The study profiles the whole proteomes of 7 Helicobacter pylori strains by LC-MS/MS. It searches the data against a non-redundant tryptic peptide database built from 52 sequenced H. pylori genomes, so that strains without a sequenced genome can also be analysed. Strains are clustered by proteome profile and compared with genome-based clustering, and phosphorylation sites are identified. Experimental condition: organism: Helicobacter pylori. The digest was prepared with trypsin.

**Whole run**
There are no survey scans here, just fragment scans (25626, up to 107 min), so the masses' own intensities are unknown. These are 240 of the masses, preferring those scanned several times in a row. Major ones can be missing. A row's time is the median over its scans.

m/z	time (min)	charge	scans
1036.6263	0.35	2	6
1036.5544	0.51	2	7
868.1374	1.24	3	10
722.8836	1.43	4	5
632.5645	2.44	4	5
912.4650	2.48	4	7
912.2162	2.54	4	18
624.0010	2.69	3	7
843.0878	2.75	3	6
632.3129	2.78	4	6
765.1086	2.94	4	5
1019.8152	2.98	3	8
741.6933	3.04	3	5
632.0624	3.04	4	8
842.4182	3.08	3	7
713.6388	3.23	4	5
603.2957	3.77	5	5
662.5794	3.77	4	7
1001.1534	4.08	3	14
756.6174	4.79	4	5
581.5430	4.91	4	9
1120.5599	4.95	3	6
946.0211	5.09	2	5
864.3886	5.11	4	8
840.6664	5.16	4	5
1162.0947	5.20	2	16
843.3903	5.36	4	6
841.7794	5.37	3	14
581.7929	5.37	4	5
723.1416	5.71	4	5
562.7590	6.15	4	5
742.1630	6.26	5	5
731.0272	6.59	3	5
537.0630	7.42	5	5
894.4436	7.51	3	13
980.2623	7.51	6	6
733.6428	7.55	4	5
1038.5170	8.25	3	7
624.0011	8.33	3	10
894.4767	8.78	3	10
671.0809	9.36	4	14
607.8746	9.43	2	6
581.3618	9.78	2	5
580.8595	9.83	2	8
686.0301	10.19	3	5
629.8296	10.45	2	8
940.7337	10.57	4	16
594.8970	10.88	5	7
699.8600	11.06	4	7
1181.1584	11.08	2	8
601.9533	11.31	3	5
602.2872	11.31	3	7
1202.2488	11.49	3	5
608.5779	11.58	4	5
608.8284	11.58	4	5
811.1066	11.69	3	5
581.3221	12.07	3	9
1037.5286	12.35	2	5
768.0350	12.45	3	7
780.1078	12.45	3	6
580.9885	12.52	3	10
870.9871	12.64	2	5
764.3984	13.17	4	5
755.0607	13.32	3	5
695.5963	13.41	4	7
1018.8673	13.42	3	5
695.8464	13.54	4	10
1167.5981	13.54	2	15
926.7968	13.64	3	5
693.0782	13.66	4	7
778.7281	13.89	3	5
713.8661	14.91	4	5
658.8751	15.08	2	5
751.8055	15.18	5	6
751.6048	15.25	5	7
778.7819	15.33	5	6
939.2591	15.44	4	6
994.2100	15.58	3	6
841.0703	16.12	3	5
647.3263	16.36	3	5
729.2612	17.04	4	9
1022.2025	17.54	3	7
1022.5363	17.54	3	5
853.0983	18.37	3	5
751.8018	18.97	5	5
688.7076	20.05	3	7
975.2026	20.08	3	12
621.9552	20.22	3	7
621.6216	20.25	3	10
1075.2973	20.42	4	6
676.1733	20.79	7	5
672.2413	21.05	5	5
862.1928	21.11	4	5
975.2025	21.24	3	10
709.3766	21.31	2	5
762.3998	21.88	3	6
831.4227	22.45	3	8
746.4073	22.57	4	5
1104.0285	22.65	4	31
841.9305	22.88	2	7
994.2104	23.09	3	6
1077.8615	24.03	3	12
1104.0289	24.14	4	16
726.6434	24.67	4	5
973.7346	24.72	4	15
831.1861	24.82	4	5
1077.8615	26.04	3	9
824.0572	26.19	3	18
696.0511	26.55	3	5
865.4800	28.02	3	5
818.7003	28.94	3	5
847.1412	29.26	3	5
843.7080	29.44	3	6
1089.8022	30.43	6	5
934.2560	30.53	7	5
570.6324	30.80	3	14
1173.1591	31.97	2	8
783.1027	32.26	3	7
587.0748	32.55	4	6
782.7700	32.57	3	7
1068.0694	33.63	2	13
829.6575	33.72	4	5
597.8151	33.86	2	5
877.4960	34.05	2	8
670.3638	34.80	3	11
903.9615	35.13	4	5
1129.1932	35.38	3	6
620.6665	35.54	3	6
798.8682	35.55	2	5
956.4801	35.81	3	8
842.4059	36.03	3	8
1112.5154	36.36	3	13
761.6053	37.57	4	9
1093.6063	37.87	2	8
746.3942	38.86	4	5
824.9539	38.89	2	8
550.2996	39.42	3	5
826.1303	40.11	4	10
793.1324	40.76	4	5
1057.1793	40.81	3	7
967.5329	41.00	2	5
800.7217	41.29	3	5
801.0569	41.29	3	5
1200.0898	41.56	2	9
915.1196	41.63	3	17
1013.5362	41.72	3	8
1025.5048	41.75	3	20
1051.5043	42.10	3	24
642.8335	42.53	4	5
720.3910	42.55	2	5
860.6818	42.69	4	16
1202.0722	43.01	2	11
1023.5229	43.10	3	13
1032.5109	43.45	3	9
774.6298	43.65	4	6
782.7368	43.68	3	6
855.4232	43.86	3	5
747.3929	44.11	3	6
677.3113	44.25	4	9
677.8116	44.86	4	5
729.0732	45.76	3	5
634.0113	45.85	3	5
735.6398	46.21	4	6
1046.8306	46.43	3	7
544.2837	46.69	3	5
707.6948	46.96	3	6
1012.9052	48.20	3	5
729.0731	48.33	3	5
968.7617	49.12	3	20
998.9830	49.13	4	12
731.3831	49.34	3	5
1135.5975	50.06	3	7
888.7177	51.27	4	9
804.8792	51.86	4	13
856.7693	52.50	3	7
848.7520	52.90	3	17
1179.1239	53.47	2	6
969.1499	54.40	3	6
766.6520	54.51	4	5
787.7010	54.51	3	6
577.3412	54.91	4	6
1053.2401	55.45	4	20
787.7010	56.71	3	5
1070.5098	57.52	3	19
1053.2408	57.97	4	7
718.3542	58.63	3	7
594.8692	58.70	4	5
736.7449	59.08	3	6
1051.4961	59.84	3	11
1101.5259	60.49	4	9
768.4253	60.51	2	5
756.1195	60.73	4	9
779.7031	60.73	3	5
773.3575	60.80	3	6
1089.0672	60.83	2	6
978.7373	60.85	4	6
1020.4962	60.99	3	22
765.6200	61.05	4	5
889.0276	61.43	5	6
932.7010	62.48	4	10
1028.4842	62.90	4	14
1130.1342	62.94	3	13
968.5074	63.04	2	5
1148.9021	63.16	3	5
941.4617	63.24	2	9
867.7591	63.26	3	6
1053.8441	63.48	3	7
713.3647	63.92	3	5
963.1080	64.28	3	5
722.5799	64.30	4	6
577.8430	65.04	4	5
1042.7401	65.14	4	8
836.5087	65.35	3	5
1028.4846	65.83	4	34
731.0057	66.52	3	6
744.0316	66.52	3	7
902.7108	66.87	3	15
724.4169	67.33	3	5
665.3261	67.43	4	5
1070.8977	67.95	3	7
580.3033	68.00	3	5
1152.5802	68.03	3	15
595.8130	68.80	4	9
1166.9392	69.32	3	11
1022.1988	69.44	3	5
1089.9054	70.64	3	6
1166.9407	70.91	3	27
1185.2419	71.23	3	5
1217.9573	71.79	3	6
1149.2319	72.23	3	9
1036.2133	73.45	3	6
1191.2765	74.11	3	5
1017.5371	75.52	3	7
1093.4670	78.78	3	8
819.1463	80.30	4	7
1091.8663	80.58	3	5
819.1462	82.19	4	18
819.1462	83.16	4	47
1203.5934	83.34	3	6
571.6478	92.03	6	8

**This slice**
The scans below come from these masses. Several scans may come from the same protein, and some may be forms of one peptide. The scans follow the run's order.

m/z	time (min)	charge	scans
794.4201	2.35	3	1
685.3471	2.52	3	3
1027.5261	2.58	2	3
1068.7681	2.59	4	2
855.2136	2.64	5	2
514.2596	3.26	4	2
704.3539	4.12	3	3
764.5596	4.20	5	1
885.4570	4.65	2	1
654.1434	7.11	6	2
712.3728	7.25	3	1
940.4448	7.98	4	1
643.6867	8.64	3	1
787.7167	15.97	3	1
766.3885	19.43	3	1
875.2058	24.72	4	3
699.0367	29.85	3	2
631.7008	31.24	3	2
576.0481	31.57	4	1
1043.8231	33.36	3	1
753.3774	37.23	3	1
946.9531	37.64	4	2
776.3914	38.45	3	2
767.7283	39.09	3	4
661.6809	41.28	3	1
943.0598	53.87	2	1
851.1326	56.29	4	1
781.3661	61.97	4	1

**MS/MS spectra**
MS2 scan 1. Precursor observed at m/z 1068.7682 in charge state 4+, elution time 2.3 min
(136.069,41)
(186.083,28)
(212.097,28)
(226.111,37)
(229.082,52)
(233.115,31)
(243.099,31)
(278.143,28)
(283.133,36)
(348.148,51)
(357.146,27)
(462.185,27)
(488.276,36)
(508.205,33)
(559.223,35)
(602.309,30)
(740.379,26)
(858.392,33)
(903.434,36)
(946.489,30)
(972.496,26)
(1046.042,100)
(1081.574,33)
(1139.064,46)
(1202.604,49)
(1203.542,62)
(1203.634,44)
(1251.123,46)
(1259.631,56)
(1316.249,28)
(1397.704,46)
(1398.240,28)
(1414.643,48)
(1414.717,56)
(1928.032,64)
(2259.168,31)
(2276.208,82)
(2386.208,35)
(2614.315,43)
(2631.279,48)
Assignments:
508.205  int ETNY
559.223  b5-NH3
1046.042  y17 2+
1081.574  y18 2+
1202.604  y20 2+
1251.123  y21-NH3 2+
1259.631  y21 2+
1397.704  y23 2+
1928.032  y16
2259.168  y19-NH3
2386.208  y20-H2O
2614.315  y22-NH3
Top candidate: NNPYSPQGIETNYYLNQNAYNQIQTINQELGRNPFR
ID confidence: low

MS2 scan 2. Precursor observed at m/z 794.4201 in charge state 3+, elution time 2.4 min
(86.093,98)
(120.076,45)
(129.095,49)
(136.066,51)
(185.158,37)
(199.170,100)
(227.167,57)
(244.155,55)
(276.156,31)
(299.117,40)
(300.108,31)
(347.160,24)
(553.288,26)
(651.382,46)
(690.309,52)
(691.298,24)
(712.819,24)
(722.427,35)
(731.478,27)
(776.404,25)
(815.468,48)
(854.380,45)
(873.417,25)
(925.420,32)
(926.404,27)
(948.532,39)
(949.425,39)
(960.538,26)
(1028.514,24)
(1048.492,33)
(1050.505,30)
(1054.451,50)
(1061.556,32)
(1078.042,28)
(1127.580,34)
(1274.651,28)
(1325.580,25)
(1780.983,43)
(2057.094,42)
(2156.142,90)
Assignments:
731.478  y6
960.538  y8
1028.514  y16 2+
1078.042  y17 2+
1127.580  b9
1274.651  b10
1780.983  y14
Top candidate: LLVC(cam)DIREQFFNDVLFKPK
ID confidence: fairly high

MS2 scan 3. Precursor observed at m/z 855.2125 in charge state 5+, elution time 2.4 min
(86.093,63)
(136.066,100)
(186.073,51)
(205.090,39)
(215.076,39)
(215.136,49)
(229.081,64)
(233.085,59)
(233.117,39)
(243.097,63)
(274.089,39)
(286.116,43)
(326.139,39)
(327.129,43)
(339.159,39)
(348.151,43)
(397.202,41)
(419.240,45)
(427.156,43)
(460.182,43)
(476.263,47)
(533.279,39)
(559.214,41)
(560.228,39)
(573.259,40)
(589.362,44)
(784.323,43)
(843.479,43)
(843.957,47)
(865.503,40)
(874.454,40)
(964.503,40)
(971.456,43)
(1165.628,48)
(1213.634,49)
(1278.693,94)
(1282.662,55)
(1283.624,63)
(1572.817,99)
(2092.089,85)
Assignments:
419.240  y3
533.279  y4
559.214  b5-NH3
784.323  b7-NH3
964.503  y16 2+
971.456  b9
1572.817  y13
Top candidate: NNPYSPQGIETNYYLNQNAYNQIQTINQELGRNPFR
ID confidence: low

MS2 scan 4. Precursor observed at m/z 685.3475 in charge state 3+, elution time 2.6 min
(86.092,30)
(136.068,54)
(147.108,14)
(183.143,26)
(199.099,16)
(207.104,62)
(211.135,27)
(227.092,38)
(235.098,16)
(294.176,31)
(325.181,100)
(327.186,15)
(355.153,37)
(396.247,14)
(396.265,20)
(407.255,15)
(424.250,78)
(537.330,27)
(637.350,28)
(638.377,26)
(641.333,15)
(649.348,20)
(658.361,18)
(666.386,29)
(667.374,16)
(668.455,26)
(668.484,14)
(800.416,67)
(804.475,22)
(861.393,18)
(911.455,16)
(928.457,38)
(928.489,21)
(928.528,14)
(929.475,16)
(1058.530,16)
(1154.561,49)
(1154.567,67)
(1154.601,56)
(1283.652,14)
Assignments:
294.176  y2
424.250  int PLNV
637.350  y5
641.333  b6-NH3
658.361  b6
800.416  y6
911.455  y7-NH3
928.489  y7
1154.567  y9
Top candidate: AYPLNVLEPEQYTELFK
ID confidence: fairly high

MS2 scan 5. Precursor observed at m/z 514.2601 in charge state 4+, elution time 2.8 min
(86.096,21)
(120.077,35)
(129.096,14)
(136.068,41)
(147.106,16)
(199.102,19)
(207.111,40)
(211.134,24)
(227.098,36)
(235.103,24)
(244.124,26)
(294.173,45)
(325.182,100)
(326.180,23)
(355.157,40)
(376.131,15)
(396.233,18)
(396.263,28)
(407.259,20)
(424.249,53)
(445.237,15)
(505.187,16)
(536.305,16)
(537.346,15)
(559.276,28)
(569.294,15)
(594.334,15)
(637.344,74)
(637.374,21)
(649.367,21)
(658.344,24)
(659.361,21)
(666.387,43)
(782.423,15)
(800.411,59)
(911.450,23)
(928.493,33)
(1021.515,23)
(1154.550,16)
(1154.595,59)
The same neutral mass as scan 4, in a different charge state and at about the same time. Recurring here: scan 4's y2, y5, y6 and y7.
Assignments:
86.096  imm. L/I
120.077  imm. F
207.111  a2
235.103  b2
294.173  y2
325.182  int PLN
355.157  int PEQ
407.259  y3
424.249  int PLNV
445.237  b4
536.305  y4
559.276  b5
637.344  y5
658.344  b6
782.423  y6-H2O
800.411  y6
911.450  y7-NH3
928.493  y7
1154.595  y9
Top candidate: AYPLNVLEPEQYTELFK
ID confidence: high

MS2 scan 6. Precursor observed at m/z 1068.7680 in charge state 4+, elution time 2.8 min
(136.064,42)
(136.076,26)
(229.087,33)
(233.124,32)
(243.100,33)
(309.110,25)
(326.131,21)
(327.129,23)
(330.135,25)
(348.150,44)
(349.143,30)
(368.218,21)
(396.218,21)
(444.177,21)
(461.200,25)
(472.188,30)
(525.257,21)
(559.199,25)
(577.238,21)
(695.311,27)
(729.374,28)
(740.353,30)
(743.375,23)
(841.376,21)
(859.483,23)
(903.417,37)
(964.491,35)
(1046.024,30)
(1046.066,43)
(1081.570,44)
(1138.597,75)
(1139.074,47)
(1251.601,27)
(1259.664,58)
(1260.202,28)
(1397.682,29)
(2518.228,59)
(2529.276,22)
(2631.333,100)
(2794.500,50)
Assignments:
136.076  imm. Y
229.087  b2
309.110  b3-NH3
348.150  int PYS
396.218  int PQGI
472.188  b4-NH3
559.199  b5-NH3
729.374  y6-NH3
859.483  y7
964.491  y16 2+
1046.024  y17 2+
1081.570  y18 2+
1138.597  y19 2+
1397.682  y23 2+
2518.228  y21
2631.333  y22
Top candidate: NNPYSPQGIETNYYLNQNAYNQIQTINQELGRNPFR
ID confidence: low

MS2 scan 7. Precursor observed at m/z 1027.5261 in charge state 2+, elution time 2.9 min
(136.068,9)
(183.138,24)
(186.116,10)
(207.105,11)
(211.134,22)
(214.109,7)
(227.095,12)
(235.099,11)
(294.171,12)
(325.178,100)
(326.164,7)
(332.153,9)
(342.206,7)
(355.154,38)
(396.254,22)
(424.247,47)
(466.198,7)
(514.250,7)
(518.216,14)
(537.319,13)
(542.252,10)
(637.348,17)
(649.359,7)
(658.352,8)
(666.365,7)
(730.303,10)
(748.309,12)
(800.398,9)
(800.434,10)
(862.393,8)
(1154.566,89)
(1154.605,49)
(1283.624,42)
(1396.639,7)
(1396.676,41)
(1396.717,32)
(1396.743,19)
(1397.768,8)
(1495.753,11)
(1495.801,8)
The same neutral mass as scan 4, in a different charge state and at about the same time. Shared peaks include that scan's b6, y5, y6 and y9.
Assignments:
332.153  b3
542.252  b5-NH3
637.348  y5
658.352  b6
748.309  int PEQYTE
800.434  y6
1154.566  y9
1283.624  y10
1396.717  y11
1495.753  y12
Top candidate: AYPLNVLEPEQYTELFK
ID confidence: fairly high

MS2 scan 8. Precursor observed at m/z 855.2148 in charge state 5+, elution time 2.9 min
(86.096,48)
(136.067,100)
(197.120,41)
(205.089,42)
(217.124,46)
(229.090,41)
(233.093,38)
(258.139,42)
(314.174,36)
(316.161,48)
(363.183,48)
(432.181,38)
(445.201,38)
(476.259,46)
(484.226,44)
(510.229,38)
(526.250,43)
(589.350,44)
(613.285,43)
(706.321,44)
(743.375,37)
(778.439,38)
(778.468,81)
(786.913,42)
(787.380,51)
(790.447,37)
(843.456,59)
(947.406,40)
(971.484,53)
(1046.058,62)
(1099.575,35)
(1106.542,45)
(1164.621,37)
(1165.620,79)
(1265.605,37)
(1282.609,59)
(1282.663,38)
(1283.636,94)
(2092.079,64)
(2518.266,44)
Assignments:
86.096  imm. L/I
229.090  b2
786.913  y13 2+
843.456  y14 2+
1046.058  y17 2+
1099.575  y9-NH3
2518.266  y21
Top candidate: NNPYSPQGIETNYYLNQNAYNQIQTINQELGRNPFR
ID confidence: low

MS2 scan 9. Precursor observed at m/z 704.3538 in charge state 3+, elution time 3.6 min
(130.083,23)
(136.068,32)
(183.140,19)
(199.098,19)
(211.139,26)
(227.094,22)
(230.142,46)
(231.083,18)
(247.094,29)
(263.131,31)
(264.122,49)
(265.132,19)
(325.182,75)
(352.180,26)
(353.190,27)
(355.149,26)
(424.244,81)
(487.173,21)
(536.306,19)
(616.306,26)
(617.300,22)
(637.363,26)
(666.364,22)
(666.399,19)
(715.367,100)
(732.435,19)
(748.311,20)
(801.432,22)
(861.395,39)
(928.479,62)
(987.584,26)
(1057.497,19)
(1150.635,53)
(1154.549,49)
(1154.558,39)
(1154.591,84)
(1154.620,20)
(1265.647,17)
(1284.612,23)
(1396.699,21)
Assignments:
536.306  y4
616.306  b5
637.363  y5
715.367  b6
748.311  int PEQYTE
928.479  y7
1154.558  y9
1396.699  y11
Top candidate: (cam)-AYPLNVLEPEQYTELFK
ID confidence: low

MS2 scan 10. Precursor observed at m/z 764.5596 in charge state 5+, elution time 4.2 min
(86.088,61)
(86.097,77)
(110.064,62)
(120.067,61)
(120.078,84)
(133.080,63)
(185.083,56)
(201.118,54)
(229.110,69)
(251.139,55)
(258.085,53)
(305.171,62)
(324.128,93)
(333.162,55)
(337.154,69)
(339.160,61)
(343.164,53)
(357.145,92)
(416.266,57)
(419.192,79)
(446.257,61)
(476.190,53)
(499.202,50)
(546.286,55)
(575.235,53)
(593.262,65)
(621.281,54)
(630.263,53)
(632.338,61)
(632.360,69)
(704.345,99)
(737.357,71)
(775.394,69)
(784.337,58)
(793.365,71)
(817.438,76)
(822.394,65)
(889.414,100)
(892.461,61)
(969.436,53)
Assignments: none made
Top candidate: unknown

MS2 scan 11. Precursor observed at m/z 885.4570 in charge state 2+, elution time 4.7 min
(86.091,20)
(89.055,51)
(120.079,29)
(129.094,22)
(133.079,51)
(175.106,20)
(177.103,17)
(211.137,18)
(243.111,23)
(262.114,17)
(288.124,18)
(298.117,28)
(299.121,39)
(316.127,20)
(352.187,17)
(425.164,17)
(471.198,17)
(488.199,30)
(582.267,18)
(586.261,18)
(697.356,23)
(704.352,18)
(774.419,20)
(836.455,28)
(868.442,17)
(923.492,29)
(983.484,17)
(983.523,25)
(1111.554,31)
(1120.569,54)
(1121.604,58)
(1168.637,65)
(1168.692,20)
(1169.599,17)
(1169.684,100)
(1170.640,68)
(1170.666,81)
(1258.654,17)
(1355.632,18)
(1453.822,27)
Assignments:
120.079  imm. F
836.455  y7
983.523  y8
1111.554  y9
1258.654  y10
1355.632  y11-NH3
Top candidate: LNVANFQFLFNMGVR
ID confidence: low
Next best: INVANFQFLFNMGVR (very low)

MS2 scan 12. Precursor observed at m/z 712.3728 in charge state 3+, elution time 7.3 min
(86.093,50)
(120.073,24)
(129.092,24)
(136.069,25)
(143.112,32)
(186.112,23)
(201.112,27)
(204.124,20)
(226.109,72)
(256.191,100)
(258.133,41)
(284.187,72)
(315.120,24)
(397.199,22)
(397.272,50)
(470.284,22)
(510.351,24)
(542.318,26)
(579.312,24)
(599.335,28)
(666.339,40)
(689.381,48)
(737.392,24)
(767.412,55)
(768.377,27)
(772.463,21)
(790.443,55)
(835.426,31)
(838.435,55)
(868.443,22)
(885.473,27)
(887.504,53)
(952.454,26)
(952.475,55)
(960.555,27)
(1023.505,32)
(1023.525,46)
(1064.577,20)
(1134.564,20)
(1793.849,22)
Assignments:
767.412  y7
772.463  b6
838.435  y8
887.504  b7
952.475  y9
1023.525  y10
1134.564  y11-NH3
Top candidate: (cam)-ILLIDFDPQANATSSLGFR
ID confidence: very low
Next best: ILLID(cam)FDPQANATSSLGFR (very low)

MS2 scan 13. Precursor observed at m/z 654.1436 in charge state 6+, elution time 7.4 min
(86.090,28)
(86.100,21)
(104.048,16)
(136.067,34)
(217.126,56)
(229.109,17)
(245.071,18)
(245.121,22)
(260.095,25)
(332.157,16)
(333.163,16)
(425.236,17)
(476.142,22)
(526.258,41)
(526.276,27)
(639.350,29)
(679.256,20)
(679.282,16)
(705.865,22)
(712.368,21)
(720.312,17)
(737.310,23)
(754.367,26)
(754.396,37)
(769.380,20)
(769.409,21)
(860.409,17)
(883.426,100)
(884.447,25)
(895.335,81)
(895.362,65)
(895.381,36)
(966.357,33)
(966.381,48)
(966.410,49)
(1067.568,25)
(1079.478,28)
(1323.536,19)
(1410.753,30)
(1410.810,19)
Assignments:
705.865  y13 2+
712.368  y6
720.312  b6-NH3
769.409  y7
1067.568  y10
1410.753  y13
Top candidate: MQVSQYLYQNAQSIWGDC(cam)ISHPFVQGIGHGTLER
ID confidence: low

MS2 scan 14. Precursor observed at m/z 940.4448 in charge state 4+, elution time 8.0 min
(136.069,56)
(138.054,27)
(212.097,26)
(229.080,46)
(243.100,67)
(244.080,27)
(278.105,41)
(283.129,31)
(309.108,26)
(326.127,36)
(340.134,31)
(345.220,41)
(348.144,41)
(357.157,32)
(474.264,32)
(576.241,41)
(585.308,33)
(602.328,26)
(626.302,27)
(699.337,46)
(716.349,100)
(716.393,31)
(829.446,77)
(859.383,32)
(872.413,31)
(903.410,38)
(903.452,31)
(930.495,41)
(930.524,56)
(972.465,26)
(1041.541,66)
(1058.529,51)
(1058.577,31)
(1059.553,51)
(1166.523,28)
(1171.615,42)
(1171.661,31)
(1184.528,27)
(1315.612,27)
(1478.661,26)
Assignments:
345.220  y3
474.264  y4
576.241  b5
585.308  y5-NH3
602.328  y5
699.337  y6-NH3
829.446  y7
930.495  y8
1041.541  y9-NH3
1058.577  y9
1171.661  y10
1184.528  b11-NH3
1315.612  b12
1478.661  b13
Top candidate: NNPYSPQGIETNYYLNQNAYNQIQTINQELGR selected as M+1
ID confidence: low
Next best: NNPYSPQGIETNYYLNQN(deam)AYNQIQTINQELGR (very low); NNPYSPQGIETNYYLN(deam)QNAYNQIQTINQELGR (very low); NNPYSPQGIETNYYLNQNAYN(deam)QIQTINQELGR (very low)

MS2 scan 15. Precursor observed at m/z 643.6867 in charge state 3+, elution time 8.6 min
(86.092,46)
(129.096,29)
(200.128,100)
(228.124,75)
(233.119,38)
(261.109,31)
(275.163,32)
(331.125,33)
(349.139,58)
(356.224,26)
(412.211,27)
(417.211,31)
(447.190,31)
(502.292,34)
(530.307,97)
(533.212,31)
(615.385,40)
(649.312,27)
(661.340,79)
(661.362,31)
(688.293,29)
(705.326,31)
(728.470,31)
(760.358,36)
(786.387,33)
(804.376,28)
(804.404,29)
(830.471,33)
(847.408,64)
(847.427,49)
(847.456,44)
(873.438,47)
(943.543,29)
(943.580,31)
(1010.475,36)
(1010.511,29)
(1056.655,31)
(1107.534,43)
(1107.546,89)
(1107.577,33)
Assignments:
356.224  y6-NH3 2+
502.292  y4
615.385  y5
728.470  y6
760.358  b7
873.438  b8
943.543  y8
1056.655  y9
Top candidate: (cam)-AVTTSDQILNTLLNLKQ
ID confidence: very low

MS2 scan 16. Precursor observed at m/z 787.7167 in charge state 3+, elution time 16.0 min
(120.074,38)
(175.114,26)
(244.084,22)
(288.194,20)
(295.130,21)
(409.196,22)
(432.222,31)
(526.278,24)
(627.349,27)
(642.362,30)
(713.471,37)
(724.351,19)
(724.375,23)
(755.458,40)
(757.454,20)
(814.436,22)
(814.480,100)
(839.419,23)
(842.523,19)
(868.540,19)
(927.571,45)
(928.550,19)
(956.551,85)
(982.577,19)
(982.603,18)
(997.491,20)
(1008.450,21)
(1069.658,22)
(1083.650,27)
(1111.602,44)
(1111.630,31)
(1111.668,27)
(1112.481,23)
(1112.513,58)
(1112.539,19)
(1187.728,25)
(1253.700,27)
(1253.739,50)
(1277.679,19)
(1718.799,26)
Assignments:
526.278  b5-H2O
724.375  y6
839.419  y7
997.491  y9
1112.513  y10
1718.799  y16
Top candidate: ETITVVPGASFFN(deam)SADSFAMIR
ID confidence: low

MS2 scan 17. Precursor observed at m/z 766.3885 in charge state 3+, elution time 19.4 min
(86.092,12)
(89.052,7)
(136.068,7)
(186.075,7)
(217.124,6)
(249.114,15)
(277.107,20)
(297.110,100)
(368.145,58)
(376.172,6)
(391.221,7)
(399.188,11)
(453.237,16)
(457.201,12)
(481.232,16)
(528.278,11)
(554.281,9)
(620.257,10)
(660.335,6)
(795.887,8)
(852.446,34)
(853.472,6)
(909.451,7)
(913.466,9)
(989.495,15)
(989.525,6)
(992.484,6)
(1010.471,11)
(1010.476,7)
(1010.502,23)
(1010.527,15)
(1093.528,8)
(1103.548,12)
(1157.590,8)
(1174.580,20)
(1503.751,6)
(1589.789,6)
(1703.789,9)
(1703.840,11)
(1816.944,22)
Assignments:
481.232  b5
795.887  y15 2+
852.446  y8
909.451  b9
989.495  y9
1010.527  b10
1103.548  y10
1174.580  y11
1503.751  y14
1703.840  y16
1816.944  y17
Top candidate: (pyro)-QGQAIILSDTIANHGASLFAMR
ID confidence: low
Next best: (pyro)-QGQAIIISDTIANHGASLFAMR (low)

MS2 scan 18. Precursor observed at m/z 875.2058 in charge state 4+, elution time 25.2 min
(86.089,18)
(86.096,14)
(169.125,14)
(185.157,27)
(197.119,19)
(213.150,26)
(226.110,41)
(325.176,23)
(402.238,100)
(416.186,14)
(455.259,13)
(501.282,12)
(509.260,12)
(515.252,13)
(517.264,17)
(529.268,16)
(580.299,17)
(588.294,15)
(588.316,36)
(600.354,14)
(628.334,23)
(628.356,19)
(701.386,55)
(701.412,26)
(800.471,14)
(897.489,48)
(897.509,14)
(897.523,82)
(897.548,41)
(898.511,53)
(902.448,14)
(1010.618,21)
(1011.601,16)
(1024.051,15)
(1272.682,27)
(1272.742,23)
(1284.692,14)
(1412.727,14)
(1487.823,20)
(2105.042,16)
Assignments:
86.096  imm. L/I
402.238  y4
517.264  y5
588.316  y6
600.354  a7
628.334  y12-NH3 2+
628.356  b7
701.386  y7
800.471  y8
897.509  y9
1010.618  y10
1272.682  y12
1487.823  y14
Top candidate: IVAGVGMPQVSAIDNC(cam)VEVASKFDIPVIADGGIR
ID confidence: fairly high

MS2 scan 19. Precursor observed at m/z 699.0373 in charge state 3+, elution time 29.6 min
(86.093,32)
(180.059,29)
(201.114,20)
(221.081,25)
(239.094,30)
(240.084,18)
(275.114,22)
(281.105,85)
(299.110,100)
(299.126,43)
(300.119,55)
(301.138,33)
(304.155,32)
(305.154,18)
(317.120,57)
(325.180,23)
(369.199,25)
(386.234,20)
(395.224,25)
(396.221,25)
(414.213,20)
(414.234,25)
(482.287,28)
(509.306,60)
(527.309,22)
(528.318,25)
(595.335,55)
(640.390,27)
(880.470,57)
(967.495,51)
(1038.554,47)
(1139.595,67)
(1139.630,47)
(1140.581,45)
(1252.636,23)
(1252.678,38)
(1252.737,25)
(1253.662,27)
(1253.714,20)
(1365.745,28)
Assignments: none made
Top candidate: unidentified

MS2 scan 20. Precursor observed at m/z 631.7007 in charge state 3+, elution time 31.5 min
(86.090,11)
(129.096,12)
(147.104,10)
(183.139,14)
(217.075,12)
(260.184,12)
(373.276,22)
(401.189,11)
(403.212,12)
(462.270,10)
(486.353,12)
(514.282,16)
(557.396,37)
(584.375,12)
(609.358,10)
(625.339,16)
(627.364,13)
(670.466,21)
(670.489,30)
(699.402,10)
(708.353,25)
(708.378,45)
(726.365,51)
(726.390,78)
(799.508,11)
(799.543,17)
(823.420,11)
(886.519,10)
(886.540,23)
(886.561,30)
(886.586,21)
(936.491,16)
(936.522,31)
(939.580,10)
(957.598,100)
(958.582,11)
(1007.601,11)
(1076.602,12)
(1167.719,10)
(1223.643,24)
Assignments:
373.276  y3
403.212  b7-H2O 2+
462.270  b4
557.396  y5
584.375  y11 2+
625.339  b5
670.489  y6
708.378  b6-H2O
726.390  b6
799.543  y7
823.420  b7
886.561  y8
936.522  b8
939.580  y9-H2O
957.598  y9
1167.719  y11
1223.643  b11
Top candidate: KYGIYTPIASELALLLK
ID confidence: high

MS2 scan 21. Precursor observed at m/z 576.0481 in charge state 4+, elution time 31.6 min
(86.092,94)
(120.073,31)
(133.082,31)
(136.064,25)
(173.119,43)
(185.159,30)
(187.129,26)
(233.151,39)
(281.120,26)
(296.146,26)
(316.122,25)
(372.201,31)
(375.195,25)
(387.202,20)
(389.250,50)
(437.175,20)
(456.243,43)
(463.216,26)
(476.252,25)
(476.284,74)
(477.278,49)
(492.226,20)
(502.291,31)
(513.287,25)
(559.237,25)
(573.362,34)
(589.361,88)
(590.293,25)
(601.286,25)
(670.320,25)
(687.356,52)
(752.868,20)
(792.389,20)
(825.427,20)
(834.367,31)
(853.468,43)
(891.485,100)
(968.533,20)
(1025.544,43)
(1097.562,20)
Assignments:
389.250  y3
476.284  y4
589.361  y5
590.293  b6
834.367  b9-NH3
853.468  y7
1025.544  y9
Top candidate: SLNAGFFGGIQLAGDTYISTLR
ID confidence: fairly high

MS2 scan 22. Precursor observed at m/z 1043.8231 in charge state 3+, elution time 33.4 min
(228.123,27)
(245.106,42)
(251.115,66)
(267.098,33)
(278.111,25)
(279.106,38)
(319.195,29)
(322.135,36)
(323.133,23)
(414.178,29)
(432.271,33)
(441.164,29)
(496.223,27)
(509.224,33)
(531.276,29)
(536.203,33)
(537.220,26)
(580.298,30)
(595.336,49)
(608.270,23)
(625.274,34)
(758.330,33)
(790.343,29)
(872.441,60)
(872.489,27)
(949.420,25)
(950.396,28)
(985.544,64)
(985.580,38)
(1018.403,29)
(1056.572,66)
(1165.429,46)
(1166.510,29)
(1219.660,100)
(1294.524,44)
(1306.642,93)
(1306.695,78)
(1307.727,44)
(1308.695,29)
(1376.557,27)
Assignments:
251.115  a2
319.195  y3
322.135  int SYA
432.271  y4
536.203  b4
595.336  y5
872.441  y7
985.544  y8
1018.403  b8-H2O
1056.572  y9
1165.429  b9
1306.642  y11
1376.557  b11-H2O
Top candidate: FMEQFHESEQTTTNISYAIYNYLATK
ID confidence: low

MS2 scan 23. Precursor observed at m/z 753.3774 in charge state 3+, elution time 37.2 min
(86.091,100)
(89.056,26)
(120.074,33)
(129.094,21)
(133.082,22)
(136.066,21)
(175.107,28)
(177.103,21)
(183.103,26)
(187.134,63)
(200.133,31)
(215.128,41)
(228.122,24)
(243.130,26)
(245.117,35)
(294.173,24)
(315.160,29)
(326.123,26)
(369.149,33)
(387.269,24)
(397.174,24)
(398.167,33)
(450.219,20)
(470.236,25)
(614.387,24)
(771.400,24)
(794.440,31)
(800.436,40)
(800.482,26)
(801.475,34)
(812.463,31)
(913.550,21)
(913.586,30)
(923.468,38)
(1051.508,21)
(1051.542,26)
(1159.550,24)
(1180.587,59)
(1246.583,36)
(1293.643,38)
Assignments:
470.236  y3
771.400  y6
1159.550  y10
1246.583  y11
Top candidate: NISLNIPFISAAMDTVTEH(cam)K
ID confidence: very low
Next best: NISLNIPFISAAMDTVTE(cam)HK (very low)

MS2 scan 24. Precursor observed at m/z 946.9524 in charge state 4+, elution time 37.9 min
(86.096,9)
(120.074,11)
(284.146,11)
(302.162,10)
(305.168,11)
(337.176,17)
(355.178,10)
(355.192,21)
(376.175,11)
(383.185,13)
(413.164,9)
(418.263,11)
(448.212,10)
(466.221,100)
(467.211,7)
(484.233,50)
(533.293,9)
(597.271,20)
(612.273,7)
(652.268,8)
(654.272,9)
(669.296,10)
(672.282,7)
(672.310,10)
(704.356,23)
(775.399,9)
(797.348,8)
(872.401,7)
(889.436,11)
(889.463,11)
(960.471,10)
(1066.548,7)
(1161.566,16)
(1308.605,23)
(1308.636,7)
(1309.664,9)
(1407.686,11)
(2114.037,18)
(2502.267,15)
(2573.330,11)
Assignments:
86.096  imm. L/I
383.185  b4
418.263  y4
466.221  b5-H2O
467.211  b5-NH3
484.233  b5
533.293  y5
597.271  b6-H2O
672.310  b7
704.356  y7
775.399  y8
872.401  y9-NH3
889.436  y9
960.471  y10
1161.566  y12
1308.605  y13
1407.686  y14
2114.037  y21
2502.267  y25
Top candidate: (pyro)-QASITMGPSGNGGAAGAFLDAALAQHVFNSANAGNDLSAK
ID confidence: fairly high

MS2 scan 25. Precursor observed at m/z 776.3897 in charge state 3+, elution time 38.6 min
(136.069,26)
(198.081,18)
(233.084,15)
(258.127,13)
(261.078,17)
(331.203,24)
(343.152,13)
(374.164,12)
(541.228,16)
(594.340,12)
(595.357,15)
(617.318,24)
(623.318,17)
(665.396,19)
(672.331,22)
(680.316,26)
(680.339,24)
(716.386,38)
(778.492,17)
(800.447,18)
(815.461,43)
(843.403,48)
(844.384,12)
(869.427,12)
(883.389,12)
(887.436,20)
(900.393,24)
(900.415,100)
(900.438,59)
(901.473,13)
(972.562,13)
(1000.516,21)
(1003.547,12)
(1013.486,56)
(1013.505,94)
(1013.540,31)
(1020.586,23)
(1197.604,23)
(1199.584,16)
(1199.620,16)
Assignments:
331.203  y3
623.318  y5
672.331  b6
680.339  y6
843.403  y7
869.427  b9-H2O
883.389  y8-NH3
887.436  b9
900.415  y8
1000.516  b10
1013.505  y9
1197.604  b12-H2O
1199.620  y11
Top candidate: EMLQGLASGIQSVIGYGYEGVR
ID confidence: fairly high

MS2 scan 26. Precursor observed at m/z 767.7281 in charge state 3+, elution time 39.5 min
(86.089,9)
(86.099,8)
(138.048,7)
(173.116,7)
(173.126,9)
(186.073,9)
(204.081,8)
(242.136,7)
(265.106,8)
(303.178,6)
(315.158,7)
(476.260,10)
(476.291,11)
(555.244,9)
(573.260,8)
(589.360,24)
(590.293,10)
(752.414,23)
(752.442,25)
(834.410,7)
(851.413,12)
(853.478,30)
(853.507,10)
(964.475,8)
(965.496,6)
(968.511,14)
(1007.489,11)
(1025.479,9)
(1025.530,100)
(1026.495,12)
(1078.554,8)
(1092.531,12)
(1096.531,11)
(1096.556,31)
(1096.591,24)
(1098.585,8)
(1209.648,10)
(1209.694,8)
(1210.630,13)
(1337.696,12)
Same neutral mass as scan 21, in a different charge state, but 8 min later. Shared peaks include that scan's b6, y4, y5, y7 and y9.
Assignments:
86.099  imm. L/I
173.126  a2
476.291  y4
573.260  b6-NH3
589.360  y5
590.293  b6
752.442  y6
851.413  b9
853.478  y7
964.475  b10
968.511  y8
1025.530  y9
1078.554  y10-H2O
1092.531  b11
1096.556  y10
1098.585  y21-H2O 2+
1209.648  y11
1337.696  y12
Top candidate: SLNAGFFGGIQLAGDTYISTLR
ID confidence: high

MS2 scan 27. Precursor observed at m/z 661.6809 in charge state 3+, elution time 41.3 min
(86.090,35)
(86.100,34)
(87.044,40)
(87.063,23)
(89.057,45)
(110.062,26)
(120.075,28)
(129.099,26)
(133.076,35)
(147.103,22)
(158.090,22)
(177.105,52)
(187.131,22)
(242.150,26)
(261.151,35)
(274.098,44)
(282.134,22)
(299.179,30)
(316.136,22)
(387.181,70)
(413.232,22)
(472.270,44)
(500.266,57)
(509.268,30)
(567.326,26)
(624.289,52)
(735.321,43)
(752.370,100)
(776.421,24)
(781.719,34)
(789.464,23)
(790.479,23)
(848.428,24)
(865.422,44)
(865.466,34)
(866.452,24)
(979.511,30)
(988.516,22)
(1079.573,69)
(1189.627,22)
Assignments:
129.099  y1-H2O
261.151  y3
387.181  b4
413.232  int DALL
472.270  a5
500.266  b5
509.268  y5
624.289  y6
735.321  y7-NH3
752.370  y7
776.421  b7
848.428  y8-NH3
865.422  y8
988.516  b9-NH3
1079.573  y10
1189.627  y11-H2O
Top candidate: LSDALLYQTLLQDTFGGK
ID confidence: fairly high

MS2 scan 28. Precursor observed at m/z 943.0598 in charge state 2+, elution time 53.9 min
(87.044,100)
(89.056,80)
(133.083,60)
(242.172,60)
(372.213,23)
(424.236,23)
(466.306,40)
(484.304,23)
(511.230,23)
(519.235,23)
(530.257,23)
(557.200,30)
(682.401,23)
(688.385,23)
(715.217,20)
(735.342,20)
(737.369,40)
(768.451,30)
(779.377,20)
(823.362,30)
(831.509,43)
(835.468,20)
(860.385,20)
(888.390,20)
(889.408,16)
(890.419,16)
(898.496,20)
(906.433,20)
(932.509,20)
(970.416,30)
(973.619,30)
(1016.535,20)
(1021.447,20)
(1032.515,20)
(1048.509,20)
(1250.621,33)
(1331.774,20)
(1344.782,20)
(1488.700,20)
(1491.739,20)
Assignments: none made
Top candidate: not identified

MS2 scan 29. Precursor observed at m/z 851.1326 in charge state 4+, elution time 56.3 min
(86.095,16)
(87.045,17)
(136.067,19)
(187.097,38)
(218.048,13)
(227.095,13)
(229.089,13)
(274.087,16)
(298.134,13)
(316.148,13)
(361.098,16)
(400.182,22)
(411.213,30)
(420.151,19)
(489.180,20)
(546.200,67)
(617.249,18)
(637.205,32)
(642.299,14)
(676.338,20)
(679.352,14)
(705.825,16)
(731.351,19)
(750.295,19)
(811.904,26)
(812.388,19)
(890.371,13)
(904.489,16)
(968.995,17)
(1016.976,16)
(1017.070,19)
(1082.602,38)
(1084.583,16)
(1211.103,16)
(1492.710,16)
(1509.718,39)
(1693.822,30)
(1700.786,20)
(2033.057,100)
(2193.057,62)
Assignments:
86.095  imm. L/I
420.151  b3
637.205  b5
676.338  y6
705.825  y12 2+
750.295  b6
811.904  y14 2+
1211.103  y21 2+
1492.710  y13-NH3
1509.718  y13
1693.822  y15
2033.057  y18
2193.057  y19
Top candidate: C(pyrocam)IYC(cam)GLC(cam)AEVC(cam)PELAIVMGNRFENASTQR
ID confidence: low

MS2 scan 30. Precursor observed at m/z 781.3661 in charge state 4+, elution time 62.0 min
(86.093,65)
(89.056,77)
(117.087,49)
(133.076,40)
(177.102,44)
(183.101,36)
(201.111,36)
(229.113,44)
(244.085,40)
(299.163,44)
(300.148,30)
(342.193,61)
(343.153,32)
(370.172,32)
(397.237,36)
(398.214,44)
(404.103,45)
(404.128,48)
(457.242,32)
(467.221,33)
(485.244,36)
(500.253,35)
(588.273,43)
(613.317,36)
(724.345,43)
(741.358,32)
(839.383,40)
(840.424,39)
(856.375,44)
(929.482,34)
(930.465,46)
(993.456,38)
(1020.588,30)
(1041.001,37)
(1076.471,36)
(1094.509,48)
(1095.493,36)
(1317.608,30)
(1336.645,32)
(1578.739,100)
Assignments:
398.214  y3
485.244  y4
613.317  y5
724.345  y6-NH3
741.358  y6
840.424  b8-H2O
856.375  y7
929.482  b9
993.456  y8
1076.471  y9-H2O
1094.509  y9
1317.608  b12
1578.739  y13
Top candidate: LDLMSALNALC(cam)DQVLENQTHDQQSHNK
ID confidence: low

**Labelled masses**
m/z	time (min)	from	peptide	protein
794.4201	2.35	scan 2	LLVC(cam)DIREQFFNDVLFKPK	NFACT protein RNA binding domain-containing protein (A0AAD1G399)
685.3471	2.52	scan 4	AYPLNVLEPEQYTELFK	Enoyl-ACP reductase (A0ABD7CBZ4)
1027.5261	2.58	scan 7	AYPLNVLEPEQYTELFK	Enoyl-ACP reductase (A0ABD7CBZ4)
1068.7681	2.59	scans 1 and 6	NNPYSPQGIETNYYLNQNAYNQIQTINQELGRNPFR (uncertain)	SabA N-terminal extracellular adhesion domain-containing protein (A0AB36KDY2), if the peptide is right
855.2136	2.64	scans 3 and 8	NNPYSPQGIETNYYLNQNAYNQIQTINQELGRNPFR (uncertain)	SabA N-terminal extracellular adhesion domain-containing protein (A0AB36KDY2), if the peptide is right
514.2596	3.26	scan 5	AYPLNVLEPEQYTELFK	Enoyl-ACP reductase (A0ABD7CBZ4)
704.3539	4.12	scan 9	(cam)-AYPLNVLEPEQYTELFK (only a guess)	Enoyl-ACP reductase (A0ABD7CBZ4), if the peptide is right
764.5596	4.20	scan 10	unknown	-
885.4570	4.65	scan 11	LNVANFQFLFNMGVR (I or L uncertain)	SabA N-terminal extracellular adhesion domain-containing protein (A0AB36KDY2)
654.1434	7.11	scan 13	MQVSQYLYQNAQSIWGDC(cam)ISHPFVQGIGHGTLER (uncertain)	tenA, if the peptide is right
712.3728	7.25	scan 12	(cam)-ILLIDFDPQANATSSLGFR (only a guess)	ParA family protein (A0A1Q2PBS4), if the peptide is right
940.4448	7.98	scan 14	NNPYSPQGIETNYYLNQNAYNQIQTINQELGR selected as M+1 (only a guess)	SabA N-terminal extracellular adhesion domain-containing protein (A0AB36KDY2), if the peptide is right
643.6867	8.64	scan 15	(cam)-AVTTSDQILNTLLNLKQ (only a guess)	flgE, if the peptide is right
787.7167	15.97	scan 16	ETITVVPGASFFN(deam)SADSFAMIR (uncertain)	scoB, if the peptide is right
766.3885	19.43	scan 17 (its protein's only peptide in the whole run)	(pyro)-QGQAIILSDTIANHGASLFAMR (I or L uncertain)	Hydrogenase expression/formation protein HypE (A0AB36KEB1) (rests on one peptide)
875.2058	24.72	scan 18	IVAGVGMPQVSAIDNC(cam)VEVASKFDIPVIADGGIR	guaB
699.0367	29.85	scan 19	unknown	-
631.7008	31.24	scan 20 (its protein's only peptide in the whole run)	KYGIYTPIASELALLLK	gpsA (rests on one peptide)
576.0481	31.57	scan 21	SLNAGFFGGIQLAGDTYISTLR	alpB
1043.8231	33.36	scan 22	FMEQFHESEQTTTNISYAIYNYLATK (uncertain)	Uncharacterized protein (A0A7G1HNH2), if the peptide is right
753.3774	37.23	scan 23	NISLNIPFISAAMDTVTEH(cam)K (only a guess)	a variant or close relative of guaB, if the peptide is right
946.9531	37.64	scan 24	(pyro)-QASITMGPSGNGGAAGAFLDAALAQHVFNSANAGNDLSAK	alpB
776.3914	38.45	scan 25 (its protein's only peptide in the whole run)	EMLQGLASGIQSVIGYGYEGVR	Nucleoside permease (A0AAE7P5R4) (rests on one peptide)
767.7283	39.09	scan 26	SLNAGFFGGIQLAGDTYISTLR	alpB
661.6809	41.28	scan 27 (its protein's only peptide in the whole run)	LSDALLYQTLLQDTFGGK	Outer membrane protein (A0AAE7P4M6) (rests on one peptide)
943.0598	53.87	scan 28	unknown	-
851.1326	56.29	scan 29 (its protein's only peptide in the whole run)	C(pyrocam)IYC(cam)GLC(cam)AEVC(cam)PELAIVMGNRFENASTQR (only a guess)	nuoI, if the peptide is right (rests on one peptide)
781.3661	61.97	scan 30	LDLMSALNALC(cam)DQVLENQTHDQQSHNK (only a guess)	-

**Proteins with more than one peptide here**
- Scans 21, 24 and 26: 2 peptides of Adhesin (alpB, A0PAR3). These scans cover residues 238-277 and 429-450 of its 528 residues.